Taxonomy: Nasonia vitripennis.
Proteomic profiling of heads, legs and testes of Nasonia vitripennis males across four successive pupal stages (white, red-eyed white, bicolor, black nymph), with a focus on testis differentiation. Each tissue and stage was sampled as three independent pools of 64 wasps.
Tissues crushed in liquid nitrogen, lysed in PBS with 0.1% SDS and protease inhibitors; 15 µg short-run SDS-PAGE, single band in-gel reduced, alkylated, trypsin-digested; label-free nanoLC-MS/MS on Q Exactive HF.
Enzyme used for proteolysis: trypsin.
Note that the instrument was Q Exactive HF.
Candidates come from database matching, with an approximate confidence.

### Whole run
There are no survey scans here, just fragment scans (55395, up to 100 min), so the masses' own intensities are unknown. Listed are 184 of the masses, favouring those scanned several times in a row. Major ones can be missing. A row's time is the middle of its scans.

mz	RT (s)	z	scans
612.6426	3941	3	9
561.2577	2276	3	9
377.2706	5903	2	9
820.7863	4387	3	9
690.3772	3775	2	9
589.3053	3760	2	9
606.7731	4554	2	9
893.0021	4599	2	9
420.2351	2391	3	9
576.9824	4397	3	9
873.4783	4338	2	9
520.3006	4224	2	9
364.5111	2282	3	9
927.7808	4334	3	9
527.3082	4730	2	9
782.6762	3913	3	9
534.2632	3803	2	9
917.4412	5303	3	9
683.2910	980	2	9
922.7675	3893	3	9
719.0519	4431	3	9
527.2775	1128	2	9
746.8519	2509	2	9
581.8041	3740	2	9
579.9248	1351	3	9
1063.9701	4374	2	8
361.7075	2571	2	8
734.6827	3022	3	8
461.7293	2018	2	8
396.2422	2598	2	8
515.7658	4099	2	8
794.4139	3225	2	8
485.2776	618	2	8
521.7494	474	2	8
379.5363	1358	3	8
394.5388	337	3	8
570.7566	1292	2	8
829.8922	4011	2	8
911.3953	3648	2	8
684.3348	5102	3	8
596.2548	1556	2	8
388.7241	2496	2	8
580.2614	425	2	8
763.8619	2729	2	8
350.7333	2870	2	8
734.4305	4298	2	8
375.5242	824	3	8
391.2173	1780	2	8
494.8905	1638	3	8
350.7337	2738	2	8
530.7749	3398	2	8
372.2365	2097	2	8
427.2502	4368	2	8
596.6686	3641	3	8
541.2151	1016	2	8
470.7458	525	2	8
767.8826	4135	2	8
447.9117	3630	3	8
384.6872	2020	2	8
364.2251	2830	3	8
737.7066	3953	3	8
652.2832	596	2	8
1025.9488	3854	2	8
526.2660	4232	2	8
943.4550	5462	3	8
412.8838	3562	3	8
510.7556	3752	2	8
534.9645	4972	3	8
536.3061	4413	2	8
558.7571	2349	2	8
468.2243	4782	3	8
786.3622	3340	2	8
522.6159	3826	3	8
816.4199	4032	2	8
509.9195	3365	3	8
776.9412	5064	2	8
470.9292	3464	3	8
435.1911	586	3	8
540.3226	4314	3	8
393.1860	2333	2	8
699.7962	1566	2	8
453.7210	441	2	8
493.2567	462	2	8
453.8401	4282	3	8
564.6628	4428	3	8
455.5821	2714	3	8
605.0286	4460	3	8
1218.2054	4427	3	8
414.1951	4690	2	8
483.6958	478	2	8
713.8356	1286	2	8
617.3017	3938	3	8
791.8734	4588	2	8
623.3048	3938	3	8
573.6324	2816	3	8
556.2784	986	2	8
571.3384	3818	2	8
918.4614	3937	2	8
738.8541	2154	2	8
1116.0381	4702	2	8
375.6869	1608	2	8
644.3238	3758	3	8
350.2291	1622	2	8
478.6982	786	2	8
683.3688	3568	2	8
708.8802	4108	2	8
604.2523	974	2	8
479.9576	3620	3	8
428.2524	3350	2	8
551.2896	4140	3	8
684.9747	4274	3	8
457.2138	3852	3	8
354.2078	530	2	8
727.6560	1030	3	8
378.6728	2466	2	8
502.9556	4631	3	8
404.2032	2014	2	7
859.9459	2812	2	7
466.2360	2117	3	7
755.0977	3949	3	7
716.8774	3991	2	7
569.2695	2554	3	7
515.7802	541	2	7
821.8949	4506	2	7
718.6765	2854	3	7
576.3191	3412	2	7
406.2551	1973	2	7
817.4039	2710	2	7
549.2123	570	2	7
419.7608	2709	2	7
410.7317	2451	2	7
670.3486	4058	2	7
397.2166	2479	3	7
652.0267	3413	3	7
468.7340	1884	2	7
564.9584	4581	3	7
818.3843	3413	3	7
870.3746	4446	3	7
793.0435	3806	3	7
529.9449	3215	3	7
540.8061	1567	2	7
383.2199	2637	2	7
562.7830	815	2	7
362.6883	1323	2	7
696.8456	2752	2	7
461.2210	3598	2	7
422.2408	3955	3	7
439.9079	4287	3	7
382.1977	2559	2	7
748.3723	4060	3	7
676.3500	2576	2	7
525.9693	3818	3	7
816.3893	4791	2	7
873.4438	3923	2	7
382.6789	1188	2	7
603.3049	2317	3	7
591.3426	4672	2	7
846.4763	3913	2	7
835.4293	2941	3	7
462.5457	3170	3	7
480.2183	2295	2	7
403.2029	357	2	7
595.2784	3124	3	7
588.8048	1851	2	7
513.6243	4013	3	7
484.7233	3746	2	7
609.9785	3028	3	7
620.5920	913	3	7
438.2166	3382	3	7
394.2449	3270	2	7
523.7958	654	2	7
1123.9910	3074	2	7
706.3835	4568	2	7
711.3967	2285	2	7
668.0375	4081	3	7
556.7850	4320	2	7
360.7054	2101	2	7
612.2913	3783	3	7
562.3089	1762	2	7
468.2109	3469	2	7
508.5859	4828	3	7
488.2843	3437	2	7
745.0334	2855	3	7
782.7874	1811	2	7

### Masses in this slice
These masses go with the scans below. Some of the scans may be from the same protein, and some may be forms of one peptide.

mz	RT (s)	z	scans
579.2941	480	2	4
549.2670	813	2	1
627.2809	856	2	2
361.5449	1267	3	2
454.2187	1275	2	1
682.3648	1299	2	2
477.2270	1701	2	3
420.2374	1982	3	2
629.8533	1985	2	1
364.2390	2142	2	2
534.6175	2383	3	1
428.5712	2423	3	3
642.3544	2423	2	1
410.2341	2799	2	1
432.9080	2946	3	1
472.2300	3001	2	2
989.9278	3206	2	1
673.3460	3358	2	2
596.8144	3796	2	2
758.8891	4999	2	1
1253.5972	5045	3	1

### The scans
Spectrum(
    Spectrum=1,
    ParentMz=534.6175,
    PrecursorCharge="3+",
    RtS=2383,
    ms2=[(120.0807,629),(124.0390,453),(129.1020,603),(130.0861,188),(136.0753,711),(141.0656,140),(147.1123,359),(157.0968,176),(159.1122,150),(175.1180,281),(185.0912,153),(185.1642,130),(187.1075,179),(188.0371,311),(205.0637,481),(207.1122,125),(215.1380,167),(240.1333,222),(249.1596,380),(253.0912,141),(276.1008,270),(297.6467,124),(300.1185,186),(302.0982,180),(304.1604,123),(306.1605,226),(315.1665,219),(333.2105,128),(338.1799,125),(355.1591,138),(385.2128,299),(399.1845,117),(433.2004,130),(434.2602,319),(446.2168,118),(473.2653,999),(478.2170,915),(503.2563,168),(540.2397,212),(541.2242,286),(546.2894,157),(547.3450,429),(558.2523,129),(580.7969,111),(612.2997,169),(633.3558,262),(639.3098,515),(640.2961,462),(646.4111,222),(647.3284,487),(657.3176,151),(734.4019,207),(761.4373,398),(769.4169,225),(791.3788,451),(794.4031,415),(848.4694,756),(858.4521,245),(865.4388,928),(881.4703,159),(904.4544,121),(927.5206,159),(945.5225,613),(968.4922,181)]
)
Ion assignments: 473.27 -> y9^2; 848.47 -> y8; 120.08 -> b2-H2O^2; 945.52 -> y9; 129.10 -> y1-H2O; 639.31 -> b6-H2O; 640.30 -> b6-NH3; 547.35 -> y5; 761.44 -> y7; 147.11 -> y1; 434.26 -> y4; 541.22 -> b5-NH3; 240.13 -> b2-NH3; 646.41 -> y6; 540.24 -> b5-H2O; 130.09 -> y1-NH3; 300.12 -> int PSD; 302.10 -> int DGE; 657.32 -> b6; 355.16 -> b3-NH3; 558.25 -> b5; 333.21 -> y3; 399.18 -> int VPSD
Putative peptide: QKDGEVPSDVITSVK
How sure: 0.99
Source protein: Eukaryotic translation initiation factor 3 subunit C (A0A7M7QF20)
Apparently also in the isolation window: GM[Oxidation]AFTIEER, 2+, precursor 535.25. Ions: 175.12 -> y1; 205.06 -> b2; 276.10 -> b3; 304.16 -> y2; 433.20 -> y3; 546.29 -> y4; 794.40 -> y6; 865.44 -> y7

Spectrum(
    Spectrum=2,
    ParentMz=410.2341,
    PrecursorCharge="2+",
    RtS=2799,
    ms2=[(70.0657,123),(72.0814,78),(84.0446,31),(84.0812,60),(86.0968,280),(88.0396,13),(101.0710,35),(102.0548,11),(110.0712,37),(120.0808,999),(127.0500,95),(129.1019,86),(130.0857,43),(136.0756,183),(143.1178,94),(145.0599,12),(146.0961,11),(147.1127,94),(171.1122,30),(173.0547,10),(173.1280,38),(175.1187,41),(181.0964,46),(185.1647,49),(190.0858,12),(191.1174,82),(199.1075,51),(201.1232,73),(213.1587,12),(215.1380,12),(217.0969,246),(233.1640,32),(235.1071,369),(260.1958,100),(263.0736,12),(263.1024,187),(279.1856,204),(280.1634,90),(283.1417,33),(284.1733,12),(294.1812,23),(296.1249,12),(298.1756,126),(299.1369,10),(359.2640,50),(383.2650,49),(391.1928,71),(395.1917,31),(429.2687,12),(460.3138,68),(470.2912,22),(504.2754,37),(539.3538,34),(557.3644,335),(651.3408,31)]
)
Ion assignments: 120.08 -> immonium F; 235.11 -> a2; 557.36 -> y5; 86.10 -> immonium L/I; 279.19 -> y5^2; 263.10 -> b2; 298.18 -> int PTV; 70.07 -> immonium P; 260.20 -> y2; 147.11 -> y1; 280.16 -> int PTV-H2O; 129.10 -> y1-H2O; 72.08 -> immonium V; 201.12 -> int TV; 460.31 -> y4; 84.08 -> immonium K-NH3; 199.11 -> int PT; 359.26 -> y3; 185.16 -> int VL-CO; 181.10 -> int PT-H2O; 130.09 -> y1-NH3; 173.13 -> int TV-CO; 539.35 -> y5-H2O; 171.11 -> int PT-CO; 88.04 -> immonium D; 213.16 -> int VL
Putative peptide: FDPTVLK
How sure: 0.99
Source protein: Eukaryotic translation initiation factor 3 subunit C (A0A7M7QF20)

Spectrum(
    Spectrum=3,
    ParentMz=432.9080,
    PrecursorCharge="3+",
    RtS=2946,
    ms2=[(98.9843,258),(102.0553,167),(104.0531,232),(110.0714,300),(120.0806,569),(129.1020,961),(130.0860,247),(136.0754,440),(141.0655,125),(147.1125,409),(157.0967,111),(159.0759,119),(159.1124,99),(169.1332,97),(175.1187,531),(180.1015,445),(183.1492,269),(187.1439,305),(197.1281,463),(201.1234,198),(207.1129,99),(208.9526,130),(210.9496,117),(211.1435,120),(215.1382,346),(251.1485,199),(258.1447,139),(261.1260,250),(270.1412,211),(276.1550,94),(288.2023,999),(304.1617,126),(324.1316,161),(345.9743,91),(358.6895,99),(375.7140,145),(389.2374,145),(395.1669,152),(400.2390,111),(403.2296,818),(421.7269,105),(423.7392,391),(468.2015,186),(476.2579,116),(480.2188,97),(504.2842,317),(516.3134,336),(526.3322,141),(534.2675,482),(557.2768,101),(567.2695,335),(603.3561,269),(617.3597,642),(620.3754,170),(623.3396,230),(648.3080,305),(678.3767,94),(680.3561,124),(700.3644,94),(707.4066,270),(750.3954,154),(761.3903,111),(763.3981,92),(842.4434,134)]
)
Ion assignments: 403.23 -> y3; 617.36 -> y5; 175.12 -> y1; 516.31 -> y4; 567.27 -> b5; 110.07 -> immonium H; 251.15 -> b2; 468.20 -> b4; 102.06 -> immonium E; 304.16 -> y2; 680.36 -> b6; 763.40 -> b7-H2O
Putative peptide: LHGC[Carbamidomethyl]VLTLVER
How sure: 0.99
Source protein: Eukaryotic translation initiation factor 3 subunit C (A0A7M7QF20)

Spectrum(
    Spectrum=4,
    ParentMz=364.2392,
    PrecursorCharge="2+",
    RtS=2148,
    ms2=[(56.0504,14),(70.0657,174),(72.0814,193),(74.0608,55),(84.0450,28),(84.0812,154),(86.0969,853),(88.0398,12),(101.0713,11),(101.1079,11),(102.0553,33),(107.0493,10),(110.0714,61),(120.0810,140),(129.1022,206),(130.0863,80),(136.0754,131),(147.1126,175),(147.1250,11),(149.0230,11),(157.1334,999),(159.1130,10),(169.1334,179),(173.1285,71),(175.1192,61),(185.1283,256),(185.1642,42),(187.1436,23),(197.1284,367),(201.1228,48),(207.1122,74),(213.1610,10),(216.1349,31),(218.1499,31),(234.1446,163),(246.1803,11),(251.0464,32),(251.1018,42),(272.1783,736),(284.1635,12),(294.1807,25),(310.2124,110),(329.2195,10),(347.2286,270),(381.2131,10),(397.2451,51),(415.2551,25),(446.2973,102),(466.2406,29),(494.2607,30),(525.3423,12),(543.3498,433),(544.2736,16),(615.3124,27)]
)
Ion assignments: 157.13 -> a2; 86.10 -> immonium L/I; 272.18 -> y5^2; 543.35 -> y5; 197.13 -> int PV; 347.23 -> y3; 185.13 -> b2; 129.10 -> y1-H2O; 72.08 -> immonium V; 169.13 -> int PV-CO; 147.11 -> y1; 70.07 -> immonium P; 234.14 -> y2; 84.08 -> immonium K-NH3; 310.21 -> int LPV; 446.30 -> y4; 130.09 -> y1-NH3; 173.13 -> int IS-CO; 397.25 -> int PVIS; 201.12 -> int IS; 185.16 -> int VI-CO; 216.13 -> y2-H2O; 525.34 -> y5-H2O; 101.11 -> immonium K; 213.16 -> int VI; 329.22 -> y3-H2O
Putative peptide: ALPVISK
How sure: 0.99
Source protein: Eukaryotic translation initiation factor 3 subunit C (A0A7M7QF20)

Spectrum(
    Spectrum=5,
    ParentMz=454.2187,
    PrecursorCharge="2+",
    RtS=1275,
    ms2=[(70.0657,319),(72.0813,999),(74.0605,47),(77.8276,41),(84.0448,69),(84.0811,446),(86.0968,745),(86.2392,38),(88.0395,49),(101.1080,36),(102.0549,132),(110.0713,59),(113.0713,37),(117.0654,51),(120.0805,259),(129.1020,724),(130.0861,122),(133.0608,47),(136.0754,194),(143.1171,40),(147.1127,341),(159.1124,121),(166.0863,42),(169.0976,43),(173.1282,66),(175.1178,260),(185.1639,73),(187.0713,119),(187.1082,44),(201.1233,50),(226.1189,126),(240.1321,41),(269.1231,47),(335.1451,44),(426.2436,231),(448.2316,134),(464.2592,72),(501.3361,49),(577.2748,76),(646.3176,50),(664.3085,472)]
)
Ion assignments: 72.08 -> immonium V; 86.10 -> immonium L/I; 664.31 -> y5; 175.12 -> y1; 448.23 -> y3; 102.05 -> immonium E; 226.12 -> b3-H2O; 159.11 -> int SV-CO; 577.27 -> y4; 84.04 -> immonium E-H2O; 117.07 -> a2; 335.15 -> y2; 187.11 -> int SV; 169.10 -> int SV-H2O
Putative peptide: GSVSELC[Carbamidomethyl]R
How sure: 0.98
Source protein: Eukaryotic translation initiation factor 3 subunit C (A0A7M7QF20)

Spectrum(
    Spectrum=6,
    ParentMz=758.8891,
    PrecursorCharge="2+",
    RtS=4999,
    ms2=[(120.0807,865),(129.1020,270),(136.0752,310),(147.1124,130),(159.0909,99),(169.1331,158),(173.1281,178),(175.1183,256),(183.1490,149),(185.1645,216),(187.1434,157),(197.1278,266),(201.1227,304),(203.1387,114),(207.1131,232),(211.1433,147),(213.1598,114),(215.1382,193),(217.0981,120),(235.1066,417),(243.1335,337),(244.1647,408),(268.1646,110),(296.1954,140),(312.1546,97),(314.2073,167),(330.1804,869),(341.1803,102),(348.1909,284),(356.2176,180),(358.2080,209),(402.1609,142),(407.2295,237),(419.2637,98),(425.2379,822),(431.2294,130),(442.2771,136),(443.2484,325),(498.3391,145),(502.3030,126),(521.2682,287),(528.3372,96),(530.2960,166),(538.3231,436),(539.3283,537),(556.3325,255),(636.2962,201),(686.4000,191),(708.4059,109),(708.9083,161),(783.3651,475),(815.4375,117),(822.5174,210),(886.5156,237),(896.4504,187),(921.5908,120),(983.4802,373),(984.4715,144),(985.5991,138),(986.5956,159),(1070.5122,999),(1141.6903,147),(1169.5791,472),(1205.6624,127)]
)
Ion assignments: 1070.51 -> y9; 330.18 -> b3-H2O; 120.08 -> immonium F; 783.37 -> y6; 1169.58 -> y10; 235.11 -> b2; 244.16 -> y2; 983.48 -> y8; 136.08 -> immonium Y; 201.12 -> int SI; 521.27 -> y4; 348.19 -> b3; 129.10 -> y1-H2O; 207.11 -> a2; 185.16 -> int IV-CO; 358.21 -> y3; 636.30 -> y5; 896.45 -> y7; 173.13 -> int SI-CO; 147.11 -> y1; 217.10 -> b2-H2O; 213.16 -> int IV; 341.18 -> y3-NH3
Putative peptide: FSIVSSIFDYNPK
How sure: 0.99
Source protein: Eukaryotic translation initiation factor 3 subunit C (A0A7M7QF20)

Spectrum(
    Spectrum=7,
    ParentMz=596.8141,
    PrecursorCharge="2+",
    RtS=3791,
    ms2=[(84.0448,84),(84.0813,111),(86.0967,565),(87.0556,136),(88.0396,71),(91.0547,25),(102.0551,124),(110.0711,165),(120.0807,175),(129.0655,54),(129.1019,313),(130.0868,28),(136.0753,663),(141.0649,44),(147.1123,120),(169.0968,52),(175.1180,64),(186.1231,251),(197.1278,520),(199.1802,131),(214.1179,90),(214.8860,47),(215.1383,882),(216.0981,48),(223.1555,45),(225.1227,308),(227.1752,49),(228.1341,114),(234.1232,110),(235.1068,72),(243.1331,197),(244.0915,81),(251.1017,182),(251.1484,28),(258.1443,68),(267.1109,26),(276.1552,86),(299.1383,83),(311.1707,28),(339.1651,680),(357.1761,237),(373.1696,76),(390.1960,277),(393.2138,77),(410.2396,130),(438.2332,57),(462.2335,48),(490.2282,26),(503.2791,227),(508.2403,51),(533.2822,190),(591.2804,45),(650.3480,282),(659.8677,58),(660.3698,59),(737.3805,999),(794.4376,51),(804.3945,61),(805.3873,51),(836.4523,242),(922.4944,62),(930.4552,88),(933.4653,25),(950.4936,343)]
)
Ion assignments: 737.38 -> y6; 215.14 -> a2; 339.17 -> b3-H2O; 86.10 -> immonium L/I; 950.49 -> y8; 129.10 -> y1-H2O; 225.12 -> b2-H2O; 650.35 -> y5; 390.20 -> y3; 186.12 -> int NV-CO; 836.45 -> y7; 357.18 -> b3; 503.28 -> y4; 243.13 -> b2; 120.08 -> immonium F; 87.06 -> immonium N; 102.06 -> a1; 147.11 -> y1; 228.13 -> int LN; 84.08 -> immonium K-NH3; 214.12 -> int NV; 276.16 -> y2; 84.04 -> immonium E-H2O; 244.09 -> int NE; 373.17 -> y3-NH3; 235.11 -> int SF; 258.14 -> y2-H2O; 438.23 -> b4-H2O; 216.10 -> int NE-CO; 462.23 -> int SFLN; 130.09 -> y1-NH3; 933.47 -> y8-NH3
Putative peptide: ELNVSFLNEK
How sure: 0.99
Source protein: choline-phosphate cytidylyltransferase (A0A7M7H7C6)

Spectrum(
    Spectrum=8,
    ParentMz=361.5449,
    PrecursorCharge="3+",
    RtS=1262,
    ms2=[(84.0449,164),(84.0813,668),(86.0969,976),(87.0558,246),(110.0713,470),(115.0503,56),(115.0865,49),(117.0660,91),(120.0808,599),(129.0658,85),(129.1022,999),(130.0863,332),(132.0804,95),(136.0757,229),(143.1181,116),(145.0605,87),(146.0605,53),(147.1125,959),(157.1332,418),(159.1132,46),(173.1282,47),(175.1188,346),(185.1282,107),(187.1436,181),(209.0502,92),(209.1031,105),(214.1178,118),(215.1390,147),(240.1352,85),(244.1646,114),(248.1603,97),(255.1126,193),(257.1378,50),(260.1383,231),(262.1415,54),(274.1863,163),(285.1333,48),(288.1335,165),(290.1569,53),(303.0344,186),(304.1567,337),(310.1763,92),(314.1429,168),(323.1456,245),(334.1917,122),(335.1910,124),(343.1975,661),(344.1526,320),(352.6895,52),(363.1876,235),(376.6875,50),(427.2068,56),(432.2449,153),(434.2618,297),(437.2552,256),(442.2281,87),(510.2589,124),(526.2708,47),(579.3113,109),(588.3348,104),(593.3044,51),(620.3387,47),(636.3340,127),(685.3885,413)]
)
Ion assignments: 129.10 -> y1-H2O; 86.10 -> immonium L/I; 147.11 -> y1; 84.08 -> immonium K-NH3; 343.20 -> y6^2; 685.39 -> y6; 130.09 -> y1-NH3; 87.06 -> a2; 84.04 -> immonium E-H2O; 334.19 -> y6-H2O^2; 214.12 -> b3; 244.16 -> y2; 588.33 -> y5; 442.23 -> int PSEK; 115.05 -> b2
Putative peptide: GGVAIPSEKPK
How sure: 0.99
Source protein: Eukaryotic translation initiation factor 3 subunit C (A0A7M7QF20)

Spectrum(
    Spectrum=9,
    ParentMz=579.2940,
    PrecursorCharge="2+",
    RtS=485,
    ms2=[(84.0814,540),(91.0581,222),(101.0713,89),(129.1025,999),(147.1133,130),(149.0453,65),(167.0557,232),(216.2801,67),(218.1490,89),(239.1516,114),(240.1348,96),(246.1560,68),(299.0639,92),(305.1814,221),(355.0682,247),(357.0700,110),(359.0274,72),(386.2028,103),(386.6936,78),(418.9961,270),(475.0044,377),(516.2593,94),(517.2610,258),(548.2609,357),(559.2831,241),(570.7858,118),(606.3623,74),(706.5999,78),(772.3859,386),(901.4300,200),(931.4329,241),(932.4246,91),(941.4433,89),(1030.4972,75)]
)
Ion assignments: 129.10 -> y1-H2O; 84.08 -> immonium K-NH3; 772.39 -> y8; 517.26 -> y5; 305.18 -> y3; 901.43 -> y9; 147.11 -> y1; 570.79 -> prec-NH3^2; 239.15 -> b2-H2O; 386.20 -> b3; 240.13 -> b2-NH3; 101.07 -> immonium Q; 386.69 -> y8^2
Putative peptide: KQEPSAPDASK
How sure: 0.99
Source protein: Eukaryotic translation initiation factor 3 subunit C (A0A7M7QF20)

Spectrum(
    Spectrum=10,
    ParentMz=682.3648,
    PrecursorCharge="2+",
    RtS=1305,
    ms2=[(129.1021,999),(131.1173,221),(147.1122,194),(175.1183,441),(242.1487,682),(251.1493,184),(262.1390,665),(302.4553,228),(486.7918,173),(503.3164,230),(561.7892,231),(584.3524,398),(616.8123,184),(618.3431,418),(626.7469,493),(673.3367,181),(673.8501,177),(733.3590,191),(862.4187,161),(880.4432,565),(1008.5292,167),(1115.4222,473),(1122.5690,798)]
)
Ion assignments: 129.10 -> y1-H2O; 1122.57 -> y9; 242.15 -> b2; 262.14 -> y2; 880.44 -> y7; 618.34 -> y5; 561.79 -> y9^2; 503.32 -> y4; 147.11 -> y1; 733.36 -> y6; 616.81 -> y10-H2O^2; 673.85 -> prec-NH3^2; 1008.53 -> y8; 862.42 -> y7-H2O
Putative peptide: LQNKFDDLKDK
How sure: 0.99
Source protein: choline-phosphate cytidylyltransferase (A0A7M7H7C6)

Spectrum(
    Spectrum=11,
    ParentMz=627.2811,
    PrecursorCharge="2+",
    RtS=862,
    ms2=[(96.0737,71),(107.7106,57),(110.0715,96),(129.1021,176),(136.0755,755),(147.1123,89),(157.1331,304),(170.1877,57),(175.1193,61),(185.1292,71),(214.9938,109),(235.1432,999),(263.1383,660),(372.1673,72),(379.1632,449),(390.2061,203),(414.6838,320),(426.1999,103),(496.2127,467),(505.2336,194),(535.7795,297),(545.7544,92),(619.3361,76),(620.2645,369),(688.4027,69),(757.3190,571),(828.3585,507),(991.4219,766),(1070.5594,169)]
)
Ion assignments: 235.14 -> a2; 991.42 -> y8; 136.08 -> immonium Y; 263.14 -> b2; 757.32 -> y6; 828.36 -> y7; 496.21 -> y8^2; 379.16 -> y6^2; 620.26 -> y5; 414.68 -> y7^2; 390.21 -> y3; 505.23 -> y4; 426.20 -> b3; 110.07 -> immonium H; 545.75 -> y9^2; 372.17 -> int YAH; 175.12 -> y1
Putative peptide: YVYAHDDTNR
How sure: 0.99
Source protein: Eukaryotic translation initiation factor 3 subunit C (A0A7M7QF20)

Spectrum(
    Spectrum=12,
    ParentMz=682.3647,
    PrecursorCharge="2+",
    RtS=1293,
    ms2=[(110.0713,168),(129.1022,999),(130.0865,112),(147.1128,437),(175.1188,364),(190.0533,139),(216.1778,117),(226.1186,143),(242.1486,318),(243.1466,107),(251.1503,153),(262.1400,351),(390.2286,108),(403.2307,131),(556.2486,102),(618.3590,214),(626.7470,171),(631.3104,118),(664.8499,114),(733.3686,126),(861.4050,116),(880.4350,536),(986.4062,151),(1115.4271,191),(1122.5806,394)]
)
Same precursor as scan 10 and at about the same time. The peaks in common include scan 10's b2, y1, y2, y6, y7 and y9.
Ion assignments: 129.10 -> y1-H2O; 880.44 -> y7; 147.11 -> y1; 1122.58 -> y9; 262.14 -> y2; 242.15 -> b2; 733.37 -> y6; 861.41 -> b7; 130.09 -> y1-NH3; 390.23 -> y3
Putative peptide: LQNKFDDLKDK
How sure: 0.99
Source protein: choline-phosphate cytidylyltransferase (A0A7M7H7C6)

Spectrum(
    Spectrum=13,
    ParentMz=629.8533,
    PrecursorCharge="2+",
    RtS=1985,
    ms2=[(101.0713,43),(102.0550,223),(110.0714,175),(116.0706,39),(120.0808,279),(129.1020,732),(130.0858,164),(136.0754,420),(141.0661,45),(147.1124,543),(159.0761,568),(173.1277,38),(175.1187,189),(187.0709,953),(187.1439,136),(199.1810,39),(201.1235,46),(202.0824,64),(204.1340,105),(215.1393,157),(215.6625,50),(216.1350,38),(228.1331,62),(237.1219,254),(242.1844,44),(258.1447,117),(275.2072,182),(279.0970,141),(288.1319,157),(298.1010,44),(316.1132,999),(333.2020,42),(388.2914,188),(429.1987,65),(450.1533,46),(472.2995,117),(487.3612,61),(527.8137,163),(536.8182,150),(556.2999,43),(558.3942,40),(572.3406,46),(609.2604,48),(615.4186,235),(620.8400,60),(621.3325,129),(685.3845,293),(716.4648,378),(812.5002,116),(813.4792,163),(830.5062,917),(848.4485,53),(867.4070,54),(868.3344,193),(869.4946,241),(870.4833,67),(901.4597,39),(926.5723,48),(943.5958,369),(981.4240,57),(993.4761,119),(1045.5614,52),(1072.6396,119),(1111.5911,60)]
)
Ion assignments: 316.11 -> b3; 187.07 -> b2; 830.51 -> y8; 129.10 -> y1-H2O; 159.08 -> a2; 147.11 -> y1; 716.46 -> y7; 943.60 -> y9; 615.42 -> y6; 102.06 -> immonium E; 388.29 -> y3; 275.21 -> y2; 130.09 -> y1-NH3; 527.81 -> y10-H2O^2; 813.48 -> y8-NH3; 536.82 -> y10^2; 621.33 -> prec-NH3^2; 1072.64 -> y10; 472.30 -> y9^2; 812.50 -> y8-H2O; 429.20 -> b4; 228.13 -> int IN; 487.36 -> y4; 620.84 -> prec-H2O^2; 926.57 -> y9-NH3; 572.34 -> y11^2; 242.18 -> int LK; 298.10 -> b3-H2O; 558.39 -> y5
Putative peptide: DAEINTGAVLKK
How sure: 0.99
Source protein: Eukaryotic translation initiation factor 3 subunit C (A0A7M7QF20)

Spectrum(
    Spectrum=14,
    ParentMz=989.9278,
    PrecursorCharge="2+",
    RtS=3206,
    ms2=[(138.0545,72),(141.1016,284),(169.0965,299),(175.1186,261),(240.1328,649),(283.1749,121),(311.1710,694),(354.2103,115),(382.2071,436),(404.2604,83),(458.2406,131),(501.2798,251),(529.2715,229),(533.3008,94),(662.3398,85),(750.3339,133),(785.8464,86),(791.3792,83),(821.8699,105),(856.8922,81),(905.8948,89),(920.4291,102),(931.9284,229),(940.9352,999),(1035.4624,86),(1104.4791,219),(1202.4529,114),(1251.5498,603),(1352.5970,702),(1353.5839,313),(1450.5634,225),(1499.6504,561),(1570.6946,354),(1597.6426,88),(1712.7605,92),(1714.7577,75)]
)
Ion assignments: 940.94 -> prec-H3PO4^2; 1352.60 -> y11-H3PO4; 311.17 -> b4; 240.13 -> b3; 1251.55 -> y10-H3PO4; 1499.65 -> y12-H3PO4; 382.21 -> b5; 1570.69 -> y13-H3PO4; 169.10 -> b2; 141.10 -> a2; 175.12 -> y1; 501.28 -> a6; 529.27 -> b6; 1450.56 -> y11; 1104.48 -> y9-H3PO4; 750.33 -> y12-H3PO4^2; 458.24 -> int PAAAF; 283.17 -> a4; 354.21 -> a5; 1202.45 -> y9; 920.43 -> y7; 533.30 -> y4; 1712.76 -> y15-H3PO4; 1597.64 -> y12; 785.85 -> y13-H3PO4^2; 1035.46 -> y8; 662.34 -> y5; 404.26 -> y3; 791.38 -> y6; 856.89 -> y15-H3PO4^2
Putative peptide: APAAAFTFS[Phospho]DEEEETKR
How sure: 0.99
Source protein: Eukaryotic translation initiation factor 3 subunit C (A0A7M7QF20)

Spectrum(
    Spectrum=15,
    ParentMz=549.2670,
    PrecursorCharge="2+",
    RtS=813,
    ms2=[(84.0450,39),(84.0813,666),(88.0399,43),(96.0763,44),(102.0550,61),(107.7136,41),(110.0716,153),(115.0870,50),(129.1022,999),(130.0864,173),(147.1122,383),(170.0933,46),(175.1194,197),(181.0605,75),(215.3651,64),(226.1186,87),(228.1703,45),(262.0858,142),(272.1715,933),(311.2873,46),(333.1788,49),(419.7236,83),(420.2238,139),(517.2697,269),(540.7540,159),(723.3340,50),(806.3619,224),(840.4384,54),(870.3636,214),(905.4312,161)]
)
Ion assignments: 129.10 -> y1-H2O; 84.08 -> immonium K-NH3; 147.11 -> y1; 517.27 -> prec-CH4SO^2; 806.36 -> y7-CH4SO; 870.36 -> y7; 130.09 -> y1-NH3; 905.43 -> y8-CH4SO; 540.75 -> prec-NH3^2; 102.06 -> immonium E; 723.33 -> y6; 333.18 -> y3; 228.17 -> b2; 84.05 -> immonium E-H2O
Putative peptide: KVM[Oxidation]ENFGEK
How sure: 0.99
Source protein: choline-phosphate cytidylyltransferase (A0A7M7H7C6)

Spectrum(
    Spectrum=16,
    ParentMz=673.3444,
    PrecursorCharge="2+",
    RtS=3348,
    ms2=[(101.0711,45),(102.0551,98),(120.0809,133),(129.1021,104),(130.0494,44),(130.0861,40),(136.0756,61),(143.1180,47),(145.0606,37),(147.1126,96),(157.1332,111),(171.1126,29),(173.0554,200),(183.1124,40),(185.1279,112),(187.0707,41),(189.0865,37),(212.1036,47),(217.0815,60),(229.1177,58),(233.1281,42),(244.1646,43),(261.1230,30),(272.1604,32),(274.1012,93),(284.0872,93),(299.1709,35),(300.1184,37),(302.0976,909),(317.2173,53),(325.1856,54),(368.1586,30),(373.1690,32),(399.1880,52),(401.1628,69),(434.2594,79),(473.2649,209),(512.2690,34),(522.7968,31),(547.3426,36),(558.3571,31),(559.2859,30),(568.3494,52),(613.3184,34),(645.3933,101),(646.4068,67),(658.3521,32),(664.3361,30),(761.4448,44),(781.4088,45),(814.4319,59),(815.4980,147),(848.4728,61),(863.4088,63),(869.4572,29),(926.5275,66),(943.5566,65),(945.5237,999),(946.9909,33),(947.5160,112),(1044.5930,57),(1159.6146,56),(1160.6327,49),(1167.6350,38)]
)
Compared with scan 1, the neutral mass is about 256.16 Da lighter. Recurring here: scan 1's y1, y4, y5, y6, y7, y8, y9 and y9^2. Moved by the same mass: scan 1's b5 to 302.10 (b3 here), b6 to 401.16 (b4 here).
Ion assignments: 945.52 -> y9; 302.10 -> b3; 473.26 -> y9^2; 173.06 -> b2; 129.10 -> y1-H2O; 102.06 -> immonium E; 147.11 -> y1; 284.09 -> b3-H2O; 274.10 -> a3; 434.26 -> y4; 401.16 -> b4; 646.41 -> y6; 848.47 -> y8; 229.12 -> int EV; 1044.59 -> y10; 399.19 -> int VPSD; 761.44 -> y7; 187.07 -> int GE; 130.09 -> y1-NH3; 189.09 -> int TS; 145.06 -> a2; 300.12 -> int PSD; 547.34 -> y5; 512.27 -> int PSDVI; 613.32 -> int PSDVIT; 373.17 -> a4; 522.80 -> y10^2; 664.34 -> prec-H2O^2
Putative peptide: DGEVPSDVITSVK
How sure: 0.99
Source protein: Eukaryotic translation initiation factor 3 subunit C (A0A7M7QF20)
Apparently also in the isolation window: LASEQGLSLQGLK, 2+, precursor 672.38. Ions: 185.13 -> b2; 272.16 -> b3; 317.22 -> y3; 558.36 -> y5; 645.39 -> y6; 815.50 -> y8; 943.56 -> y9

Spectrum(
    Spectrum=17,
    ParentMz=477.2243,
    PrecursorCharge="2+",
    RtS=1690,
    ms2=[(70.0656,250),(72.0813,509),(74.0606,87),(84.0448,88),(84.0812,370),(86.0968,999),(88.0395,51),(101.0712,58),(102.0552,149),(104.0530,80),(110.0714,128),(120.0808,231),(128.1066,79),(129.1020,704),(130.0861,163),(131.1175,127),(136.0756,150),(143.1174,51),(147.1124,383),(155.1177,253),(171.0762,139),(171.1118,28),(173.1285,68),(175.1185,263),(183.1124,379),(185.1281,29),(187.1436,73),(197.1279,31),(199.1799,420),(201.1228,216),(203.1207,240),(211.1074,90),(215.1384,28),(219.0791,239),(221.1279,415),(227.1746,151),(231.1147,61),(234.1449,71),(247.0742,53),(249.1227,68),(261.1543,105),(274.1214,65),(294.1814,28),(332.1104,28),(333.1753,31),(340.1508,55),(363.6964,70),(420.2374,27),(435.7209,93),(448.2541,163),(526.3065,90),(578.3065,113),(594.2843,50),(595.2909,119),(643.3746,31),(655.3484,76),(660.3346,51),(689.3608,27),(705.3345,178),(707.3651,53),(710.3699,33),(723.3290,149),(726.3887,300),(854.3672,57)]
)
Against scan 15, this peptide measures about 144.09 Da lighter. Shared peaks include that scan's y1, y3 and y6.
Ion assignments: 129.10 -> y1-H2O; 72.08 -> immonium V; 147.11 -> y1; 84.08 -> immonium K-NH3; 203.12 -> a2; 120.08 -> immonium F; 130.09 -> y1-NH3; 723.33 -> y6; 102.06 -> immonium E; 84.04 -> immonium E-H2O; 104.05 -> immonium M; 231.11 -> b2; 854.37 -> y7; 594.28 -> y5; 333.18 -> y3
Putative peptide: VMENFGEK
How sure: 0.99
Source protein: choline-phosphate cytidylyltransferase (A0A7M7H7C6)

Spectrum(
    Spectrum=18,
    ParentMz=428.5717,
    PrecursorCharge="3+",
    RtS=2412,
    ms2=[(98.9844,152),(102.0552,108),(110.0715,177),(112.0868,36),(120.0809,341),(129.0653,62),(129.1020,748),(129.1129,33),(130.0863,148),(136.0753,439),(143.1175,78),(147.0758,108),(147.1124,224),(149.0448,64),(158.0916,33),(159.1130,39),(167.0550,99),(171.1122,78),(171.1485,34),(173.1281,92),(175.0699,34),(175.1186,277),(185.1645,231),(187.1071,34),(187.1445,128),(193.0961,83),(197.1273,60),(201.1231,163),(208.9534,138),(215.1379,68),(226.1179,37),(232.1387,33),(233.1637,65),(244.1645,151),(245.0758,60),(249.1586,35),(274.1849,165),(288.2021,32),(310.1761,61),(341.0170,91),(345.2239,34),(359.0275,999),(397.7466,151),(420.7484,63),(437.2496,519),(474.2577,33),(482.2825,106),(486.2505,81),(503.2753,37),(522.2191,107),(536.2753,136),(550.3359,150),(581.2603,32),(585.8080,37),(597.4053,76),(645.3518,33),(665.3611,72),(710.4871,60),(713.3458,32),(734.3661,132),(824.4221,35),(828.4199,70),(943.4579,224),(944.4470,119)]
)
Ion assignments: 437.25 -> y3; 136.08 -> immonium Y; 175.12 -> y1; 185.16 -> a2; 943.46 -> y7; 274.18 -> y2; 550.34 -> y4; 536.28 -> y8^2; 734.37 -> b6; 522.22 -> int KDYD; 665.36 -> y5; 828.42 -> y6; 310.18 -> b5^2; 585.81 -> y9^2; 112.09 -> immonium R-NH3; 129.11 -> immonium R; 158.09 -> y1-NH3
Putative peptide: IVKDYDIYVR
How sure: 0.99
Source protein: choline-phosphate cytidylyltransferase (A0A7M7H7C6)

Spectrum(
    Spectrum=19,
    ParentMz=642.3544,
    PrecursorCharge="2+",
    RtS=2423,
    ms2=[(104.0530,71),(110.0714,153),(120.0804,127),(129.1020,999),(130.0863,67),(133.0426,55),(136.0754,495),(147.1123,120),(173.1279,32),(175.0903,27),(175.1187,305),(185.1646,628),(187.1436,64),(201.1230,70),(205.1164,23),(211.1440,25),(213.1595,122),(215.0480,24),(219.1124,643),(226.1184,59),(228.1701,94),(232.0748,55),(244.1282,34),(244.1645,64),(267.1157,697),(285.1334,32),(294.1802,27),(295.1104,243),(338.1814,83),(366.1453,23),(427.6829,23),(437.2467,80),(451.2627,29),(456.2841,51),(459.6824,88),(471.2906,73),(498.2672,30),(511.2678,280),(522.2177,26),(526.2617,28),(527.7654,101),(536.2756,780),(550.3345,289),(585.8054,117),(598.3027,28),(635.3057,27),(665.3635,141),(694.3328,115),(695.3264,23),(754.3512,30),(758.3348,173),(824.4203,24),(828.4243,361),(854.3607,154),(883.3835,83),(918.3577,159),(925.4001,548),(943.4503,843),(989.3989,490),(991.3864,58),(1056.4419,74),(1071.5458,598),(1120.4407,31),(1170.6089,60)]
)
Same neutral mass as scan 18, in a different charge state and at about the same time. The peaks in common include scan 18's y1, y3, y4, y5, y6, y7, y8^2 and y9^2.
Ion assignments: 943.45 -> y7; 536.28 -> y8^2; 185.16 -> a2; 1071.55 -> y8; 136.08 -> immonium Y; 828.42 -> y6; 175.12 -> y1; 550.33 -> y4; 665.36 -> y5; 213.16 -> b2; 585.81 -> y9^2; 527.77 -> y8-NH3^2; 228.17 -> int VK; 437.25 -> y3; 1170.61 -> y9; 456.28 -> b4; 244.13 -> int KD; 522.22 -> int KDYD
Putative peptide: IVKDYDIYVR
How sure: 0.98
Source protein: choline-phosphate cytidylyltransferase (A0A7M7H7C6)

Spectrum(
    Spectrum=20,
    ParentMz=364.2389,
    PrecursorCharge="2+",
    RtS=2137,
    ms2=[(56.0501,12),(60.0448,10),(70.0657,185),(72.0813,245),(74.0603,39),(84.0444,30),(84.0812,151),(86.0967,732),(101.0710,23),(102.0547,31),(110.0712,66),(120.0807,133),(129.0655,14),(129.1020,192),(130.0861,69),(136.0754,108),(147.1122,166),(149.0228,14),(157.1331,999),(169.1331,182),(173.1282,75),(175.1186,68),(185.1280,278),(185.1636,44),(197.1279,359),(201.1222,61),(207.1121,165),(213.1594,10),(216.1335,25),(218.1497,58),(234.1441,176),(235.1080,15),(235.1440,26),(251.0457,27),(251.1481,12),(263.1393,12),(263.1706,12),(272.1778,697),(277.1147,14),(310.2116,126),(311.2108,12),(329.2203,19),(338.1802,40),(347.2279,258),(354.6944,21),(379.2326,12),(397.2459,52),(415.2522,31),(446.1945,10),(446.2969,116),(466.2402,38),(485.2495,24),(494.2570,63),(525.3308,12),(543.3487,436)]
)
Same precursor as scan 4 and at about the same time. Shared peaks include scan 4's b2, y1, y2, y3, y4, y5 and y5^2.
Ion assignments: 157.13 -> a2; 86.10 -> immonium L/I; 272.18 -> y5^2; 543.35 -> y5; 197.13 -> int PV; 185.13 -> b2; 347.23 -> y3; 72.08 -> immonium V; 129.10 -> y1-H2O; 70.07 -> immonium P; 169.13 -> int PV-CO; 234.14 -> y2; 147.11 -> y1; 84.08 -> immonium K-NH3; 310.21 -> int LPV; 446.30 -> y4; 173.13 -> int IS-CO; 130.09 -> y1-NH3; 201.12 -> int IS; 397.25 -> int PVIS; 185.16 -> int VI-CO; 216.13 -> y2-H2O; 329.22 -> y3-H2O; 263.17 -> y5-H2O^2; 60.04 -> immonium S; 213.16 -> int VI
Putative peptide: ALPVISK
How sure: 0.99
Source protein: Eukaryotic translation initiation factor 3 subunit C (A0A7M7QF20)

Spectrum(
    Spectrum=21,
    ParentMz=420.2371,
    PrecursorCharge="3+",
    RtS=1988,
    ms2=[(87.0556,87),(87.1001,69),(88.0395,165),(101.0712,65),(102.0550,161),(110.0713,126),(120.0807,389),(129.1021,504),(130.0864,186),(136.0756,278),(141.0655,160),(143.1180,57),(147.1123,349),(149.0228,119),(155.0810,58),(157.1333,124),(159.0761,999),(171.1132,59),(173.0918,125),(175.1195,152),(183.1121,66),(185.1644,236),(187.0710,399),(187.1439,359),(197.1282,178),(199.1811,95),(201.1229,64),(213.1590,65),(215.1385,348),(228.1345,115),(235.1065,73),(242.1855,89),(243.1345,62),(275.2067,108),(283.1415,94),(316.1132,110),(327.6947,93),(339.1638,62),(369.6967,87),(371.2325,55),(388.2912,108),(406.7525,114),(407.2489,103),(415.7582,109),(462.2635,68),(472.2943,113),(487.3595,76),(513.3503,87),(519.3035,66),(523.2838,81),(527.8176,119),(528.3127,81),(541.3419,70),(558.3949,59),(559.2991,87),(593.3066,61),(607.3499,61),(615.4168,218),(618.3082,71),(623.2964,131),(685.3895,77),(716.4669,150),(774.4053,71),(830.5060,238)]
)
The same neutral mass as scan 13, in a different charge state and at about the same time. Shared peaks include scan 13's y2, y3, y4, y5, y6, y7, y8 and y9^2.
Ion assignments: 159.08 -> a2; 129.10 -> y1-H2O; 187.07 -> b2; 147.11 -> y1; 215.14 -> int EI-CO; 830.51 -> y8; 185.16 -> int VL-CO; 615.42 -> y6; 130.09 -> y1-NH3; 88.04 -> a1; 102.06 -> immonium E; 716.47 -> y7; 527.82 -> y10-H2O^2; 228.13 -> int IN; 406.75 -> y8-H2O^2; 472.29 -> y9^2; 316.11 -> b3; 415.76 -> y8^2; 275.21 -> y2; 388.29 -> y3; 242.19 -> int LK; 87.06 -> immonium N; 487.36 -> y4; 213.16 -> int VL; 243.13 -> int EI; 171.11 -> int AV; 558.39 -> y5; 143.12 -> int AV-CO
Putative peptide: DAEINTGAVLKK
How sure: 0.99
Source protein: Eukaryotic translation initiation factor 3 subunit C (A0A7M7QF20)

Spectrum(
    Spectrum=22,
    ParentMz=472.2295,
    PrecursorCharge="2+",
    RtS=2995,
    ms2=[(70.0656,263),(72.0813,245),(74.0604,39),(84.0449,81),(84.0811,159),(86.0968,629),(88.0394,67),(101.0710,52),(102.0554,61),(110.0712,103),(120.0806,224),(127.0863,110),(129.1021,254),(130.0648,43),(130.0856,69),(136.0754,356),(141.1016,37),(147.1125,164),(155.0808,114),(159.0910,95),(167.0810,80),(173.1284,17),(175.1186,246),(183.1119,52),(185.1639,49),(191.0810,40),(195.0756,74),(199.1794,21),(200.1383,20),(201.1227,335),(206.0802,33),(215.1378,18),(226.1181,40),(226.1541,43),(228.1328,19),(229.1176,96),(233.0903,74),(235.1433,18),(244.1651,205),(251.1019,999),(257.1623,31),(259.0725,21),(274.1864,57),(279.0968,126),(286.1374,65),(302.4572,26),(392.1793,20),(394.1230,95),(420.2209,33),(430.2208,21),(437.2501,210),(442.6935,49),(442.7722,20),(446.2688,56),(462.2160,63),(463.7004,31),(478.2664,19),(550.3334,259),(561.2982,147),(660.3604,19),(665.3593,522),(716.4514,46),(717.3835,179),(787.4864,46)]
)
Relative to scan 18, this peptide measures about 340.25 Da lighter. Shared peaks include scan 18's y1, y2, y3, y4 and y5. Shifted by that mass: that scan's b6 to 394.12 (b3 here).
Ion assignments: 251.10 -> a2; 86.10 -> immonium L/I; 665.36 -> y5; 136.08 -> immonium Y; 201.12 -> int DI-CO; 550.33 -> y4; 175.12 -> y1; 72.08 -> immonium V; 437.25 -> y3; 279.10 -> b2; 229.12 -> int DI; 394.12 -> b3; 88.04 -> a1; 274.19 -> y2; 420.22 -> y3-NH3; 257.16 -> y2-NH3; 392.18 -> int YDI
Putative peptide: DYDIYVR
How sure: 0.99
Source protein: choline-phosphate cytidylyltransferase (A0A7M7H7C6)

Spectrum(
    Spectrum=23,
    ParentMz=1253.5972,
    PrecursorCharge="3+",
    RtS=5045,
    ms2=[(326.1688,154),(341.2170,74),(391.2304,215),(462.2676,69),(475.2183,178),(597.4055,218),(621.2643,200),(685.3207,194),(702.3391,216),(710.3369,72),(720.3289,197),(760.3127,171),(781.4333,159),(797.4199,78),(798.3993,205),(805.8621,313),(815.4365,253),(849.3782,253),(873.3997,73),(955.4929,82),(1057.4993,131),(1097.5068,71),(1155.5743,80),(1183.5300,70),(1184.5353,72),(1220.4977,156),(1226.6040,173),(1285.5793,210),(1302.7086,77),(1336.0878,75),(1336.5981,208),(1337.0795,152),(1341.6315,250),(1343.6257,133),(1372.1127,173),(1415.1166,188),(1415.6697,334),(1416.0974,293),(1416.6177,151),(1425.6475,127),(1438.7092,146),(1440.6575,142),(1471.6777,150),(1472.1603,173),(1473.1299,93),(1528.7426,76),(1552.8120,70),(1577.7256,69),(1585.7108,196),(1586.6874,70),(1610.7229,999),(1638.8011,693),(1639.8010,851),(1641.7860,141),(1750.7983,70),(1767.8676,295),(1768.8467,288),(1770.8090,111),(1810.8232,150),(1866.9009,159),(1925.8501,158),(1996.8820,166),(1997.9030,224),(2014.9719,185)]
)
Ion assignments: 1610.72 -> y13; 805.86 -> y13^2; 815.44 -> b7; 702.34 -> b6; 391.23 -> y3; 1285.58 -> y22^2; 1336.60 -> y23^2 isotope; 798.40 -> b7-NH3; 685.32 -> b6-NH3; 1415.12 -> y25^2; 475.22 -> b4; 1996.88 -> y17; 1925.85 -> y16; 326.17 -> b3-H2O; 1810.82 -> y15; 1471.68 -> y26^2; 1641.79 -> y29^2; 797.42 -> b7-H2O; 1528.74 -> b14-H2O; 1336.09 -> y23^2; 341.22 -> int LNL; 1097.51 -> y19-NH3^2; 462.27 -> y4
Putative peptide: ITEMLNLLSATPDM[Oxidation]TIADSIPEDEEEYEKAPFK via the M+2 peak
How sure: 0.90
Source protein: Eukaryotic translation initiation factor 3 subunit C (A0A7M7QF20)

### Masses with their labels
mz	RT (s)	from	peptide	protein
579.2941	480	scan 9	KQEPSAPDASK	Eukaryotic translation initiation factor 3 subunit C (A0A7M7QF20)
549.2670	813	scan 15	KVM[Oxidation]ENFGEK	choline-phosphate cytidylyltransferase (A0A7M7H7C6)
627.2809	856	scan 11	YVYAHDDTNR	Eukaryotic translation initiation factor 3 subunit C (A0A7M7QF20)
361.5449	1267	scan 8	GGVAIPSEKPK	Eukaryotic translation initiation factor 3 subunit C (A0A7M7QF20)
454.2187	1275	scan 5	GSVSELC[Carbamidomethyl]R	Eukaryotic translation initiation factor 3 subunit C (A0A7M7QF20)
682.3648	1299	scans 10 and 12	LQNKFDDLKDK	choline-phosphate cytidylyltransferase (A0A7M7H7C6)
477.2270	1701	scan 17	VMENFGEK	choline-phosphate cytidylyltransferase (A0A7M7H7C6)
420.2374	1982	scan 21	DAEINTGAVLKK	Eukaryotic translation initiation factor 3 subunit C (A0A7M7QF20)
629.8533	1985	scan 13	DAEINTGAVLKK	Eukaryotic translation initiation factor 3 subunit C (A0A7M7QF20)
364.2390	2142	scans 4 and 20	ALPVISK	Eukaryotic translation initiation factor 3 subunit C (A0A7M7QF20)
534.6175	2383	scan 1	QKDGEVPSDVITSVK	Eukaryotic translation initiation factor 3 subunit C (A0A7M7QF20)
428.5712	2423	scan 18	IVKDYDIYVR	choline-phosphate cytidylyltransferase (A0A7M7H7C6)
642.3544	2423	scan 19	IVKDYDIYVR	choline-phosphate cytidylyltransferase (A0A7M7H7C6)
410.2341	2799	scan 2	FDPTVLK	Eukaryotic translation initiation factor 3 subunit C (A0A7M7QF20)
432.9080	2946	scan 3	LHGC[Carbamidomethyl]VLTLVER	Eukaryotic translation initiation factor 3 subunit C (A0A7M7QF20)
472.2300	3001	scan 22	DYDIYVR	choline-phosphate cytidylyltransferase (A0A7M7H7C6)
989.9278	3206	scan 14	APAAAFTFS[Phospho]DEEEETKR	Eukaryotic translation initiation factor 3 subunit C (A0A7M7QF20)
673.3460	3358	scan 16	DGEVPSDVITSVK	Eukaryotic translation initiation factor 3 subunit C (A0A7M7QF20)
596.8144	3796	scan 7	ELNVSFLNEK	choline-phosphate cytidylyltransferase (A0A7M7H7C6)
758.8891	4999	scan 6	FSIVSSIFDYNPK	Eukaryotic translation initiation factor 3 subunit C (A0A7M7QF20)
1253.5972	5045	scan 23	ITEMLNLLSATPDM[Oxidation]TIADSIPEDEEEYEKAPFK via the M+2 peak	Eukaryotic translation initiation factor 3 subunit C (A0A7M7QF20)

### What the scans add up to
- Scans 1, 2, 3, 4, 5, 6, 8, 9, 11, 13, 14, 16, 20, 21 and 23: 13 peptides of Eukaryotic translation initiation factor 3 subunit C (A0A7M7QF20). These scans cover residues 25-41, 87-93, 186-196, 283-293, 298-309, 353-365, 382-425, 469-476, 489-510 and 518-527 of its 886 residues.
- Scans 7, 10, 12, 15, 17, 18, 19 and 22: 6 peptides of choline-phosphate cytidylyltransferase (A0A7M7H7C6). These scans cover residues 275-284, 295-304, 308-318 and 321-329 of its 432 residues.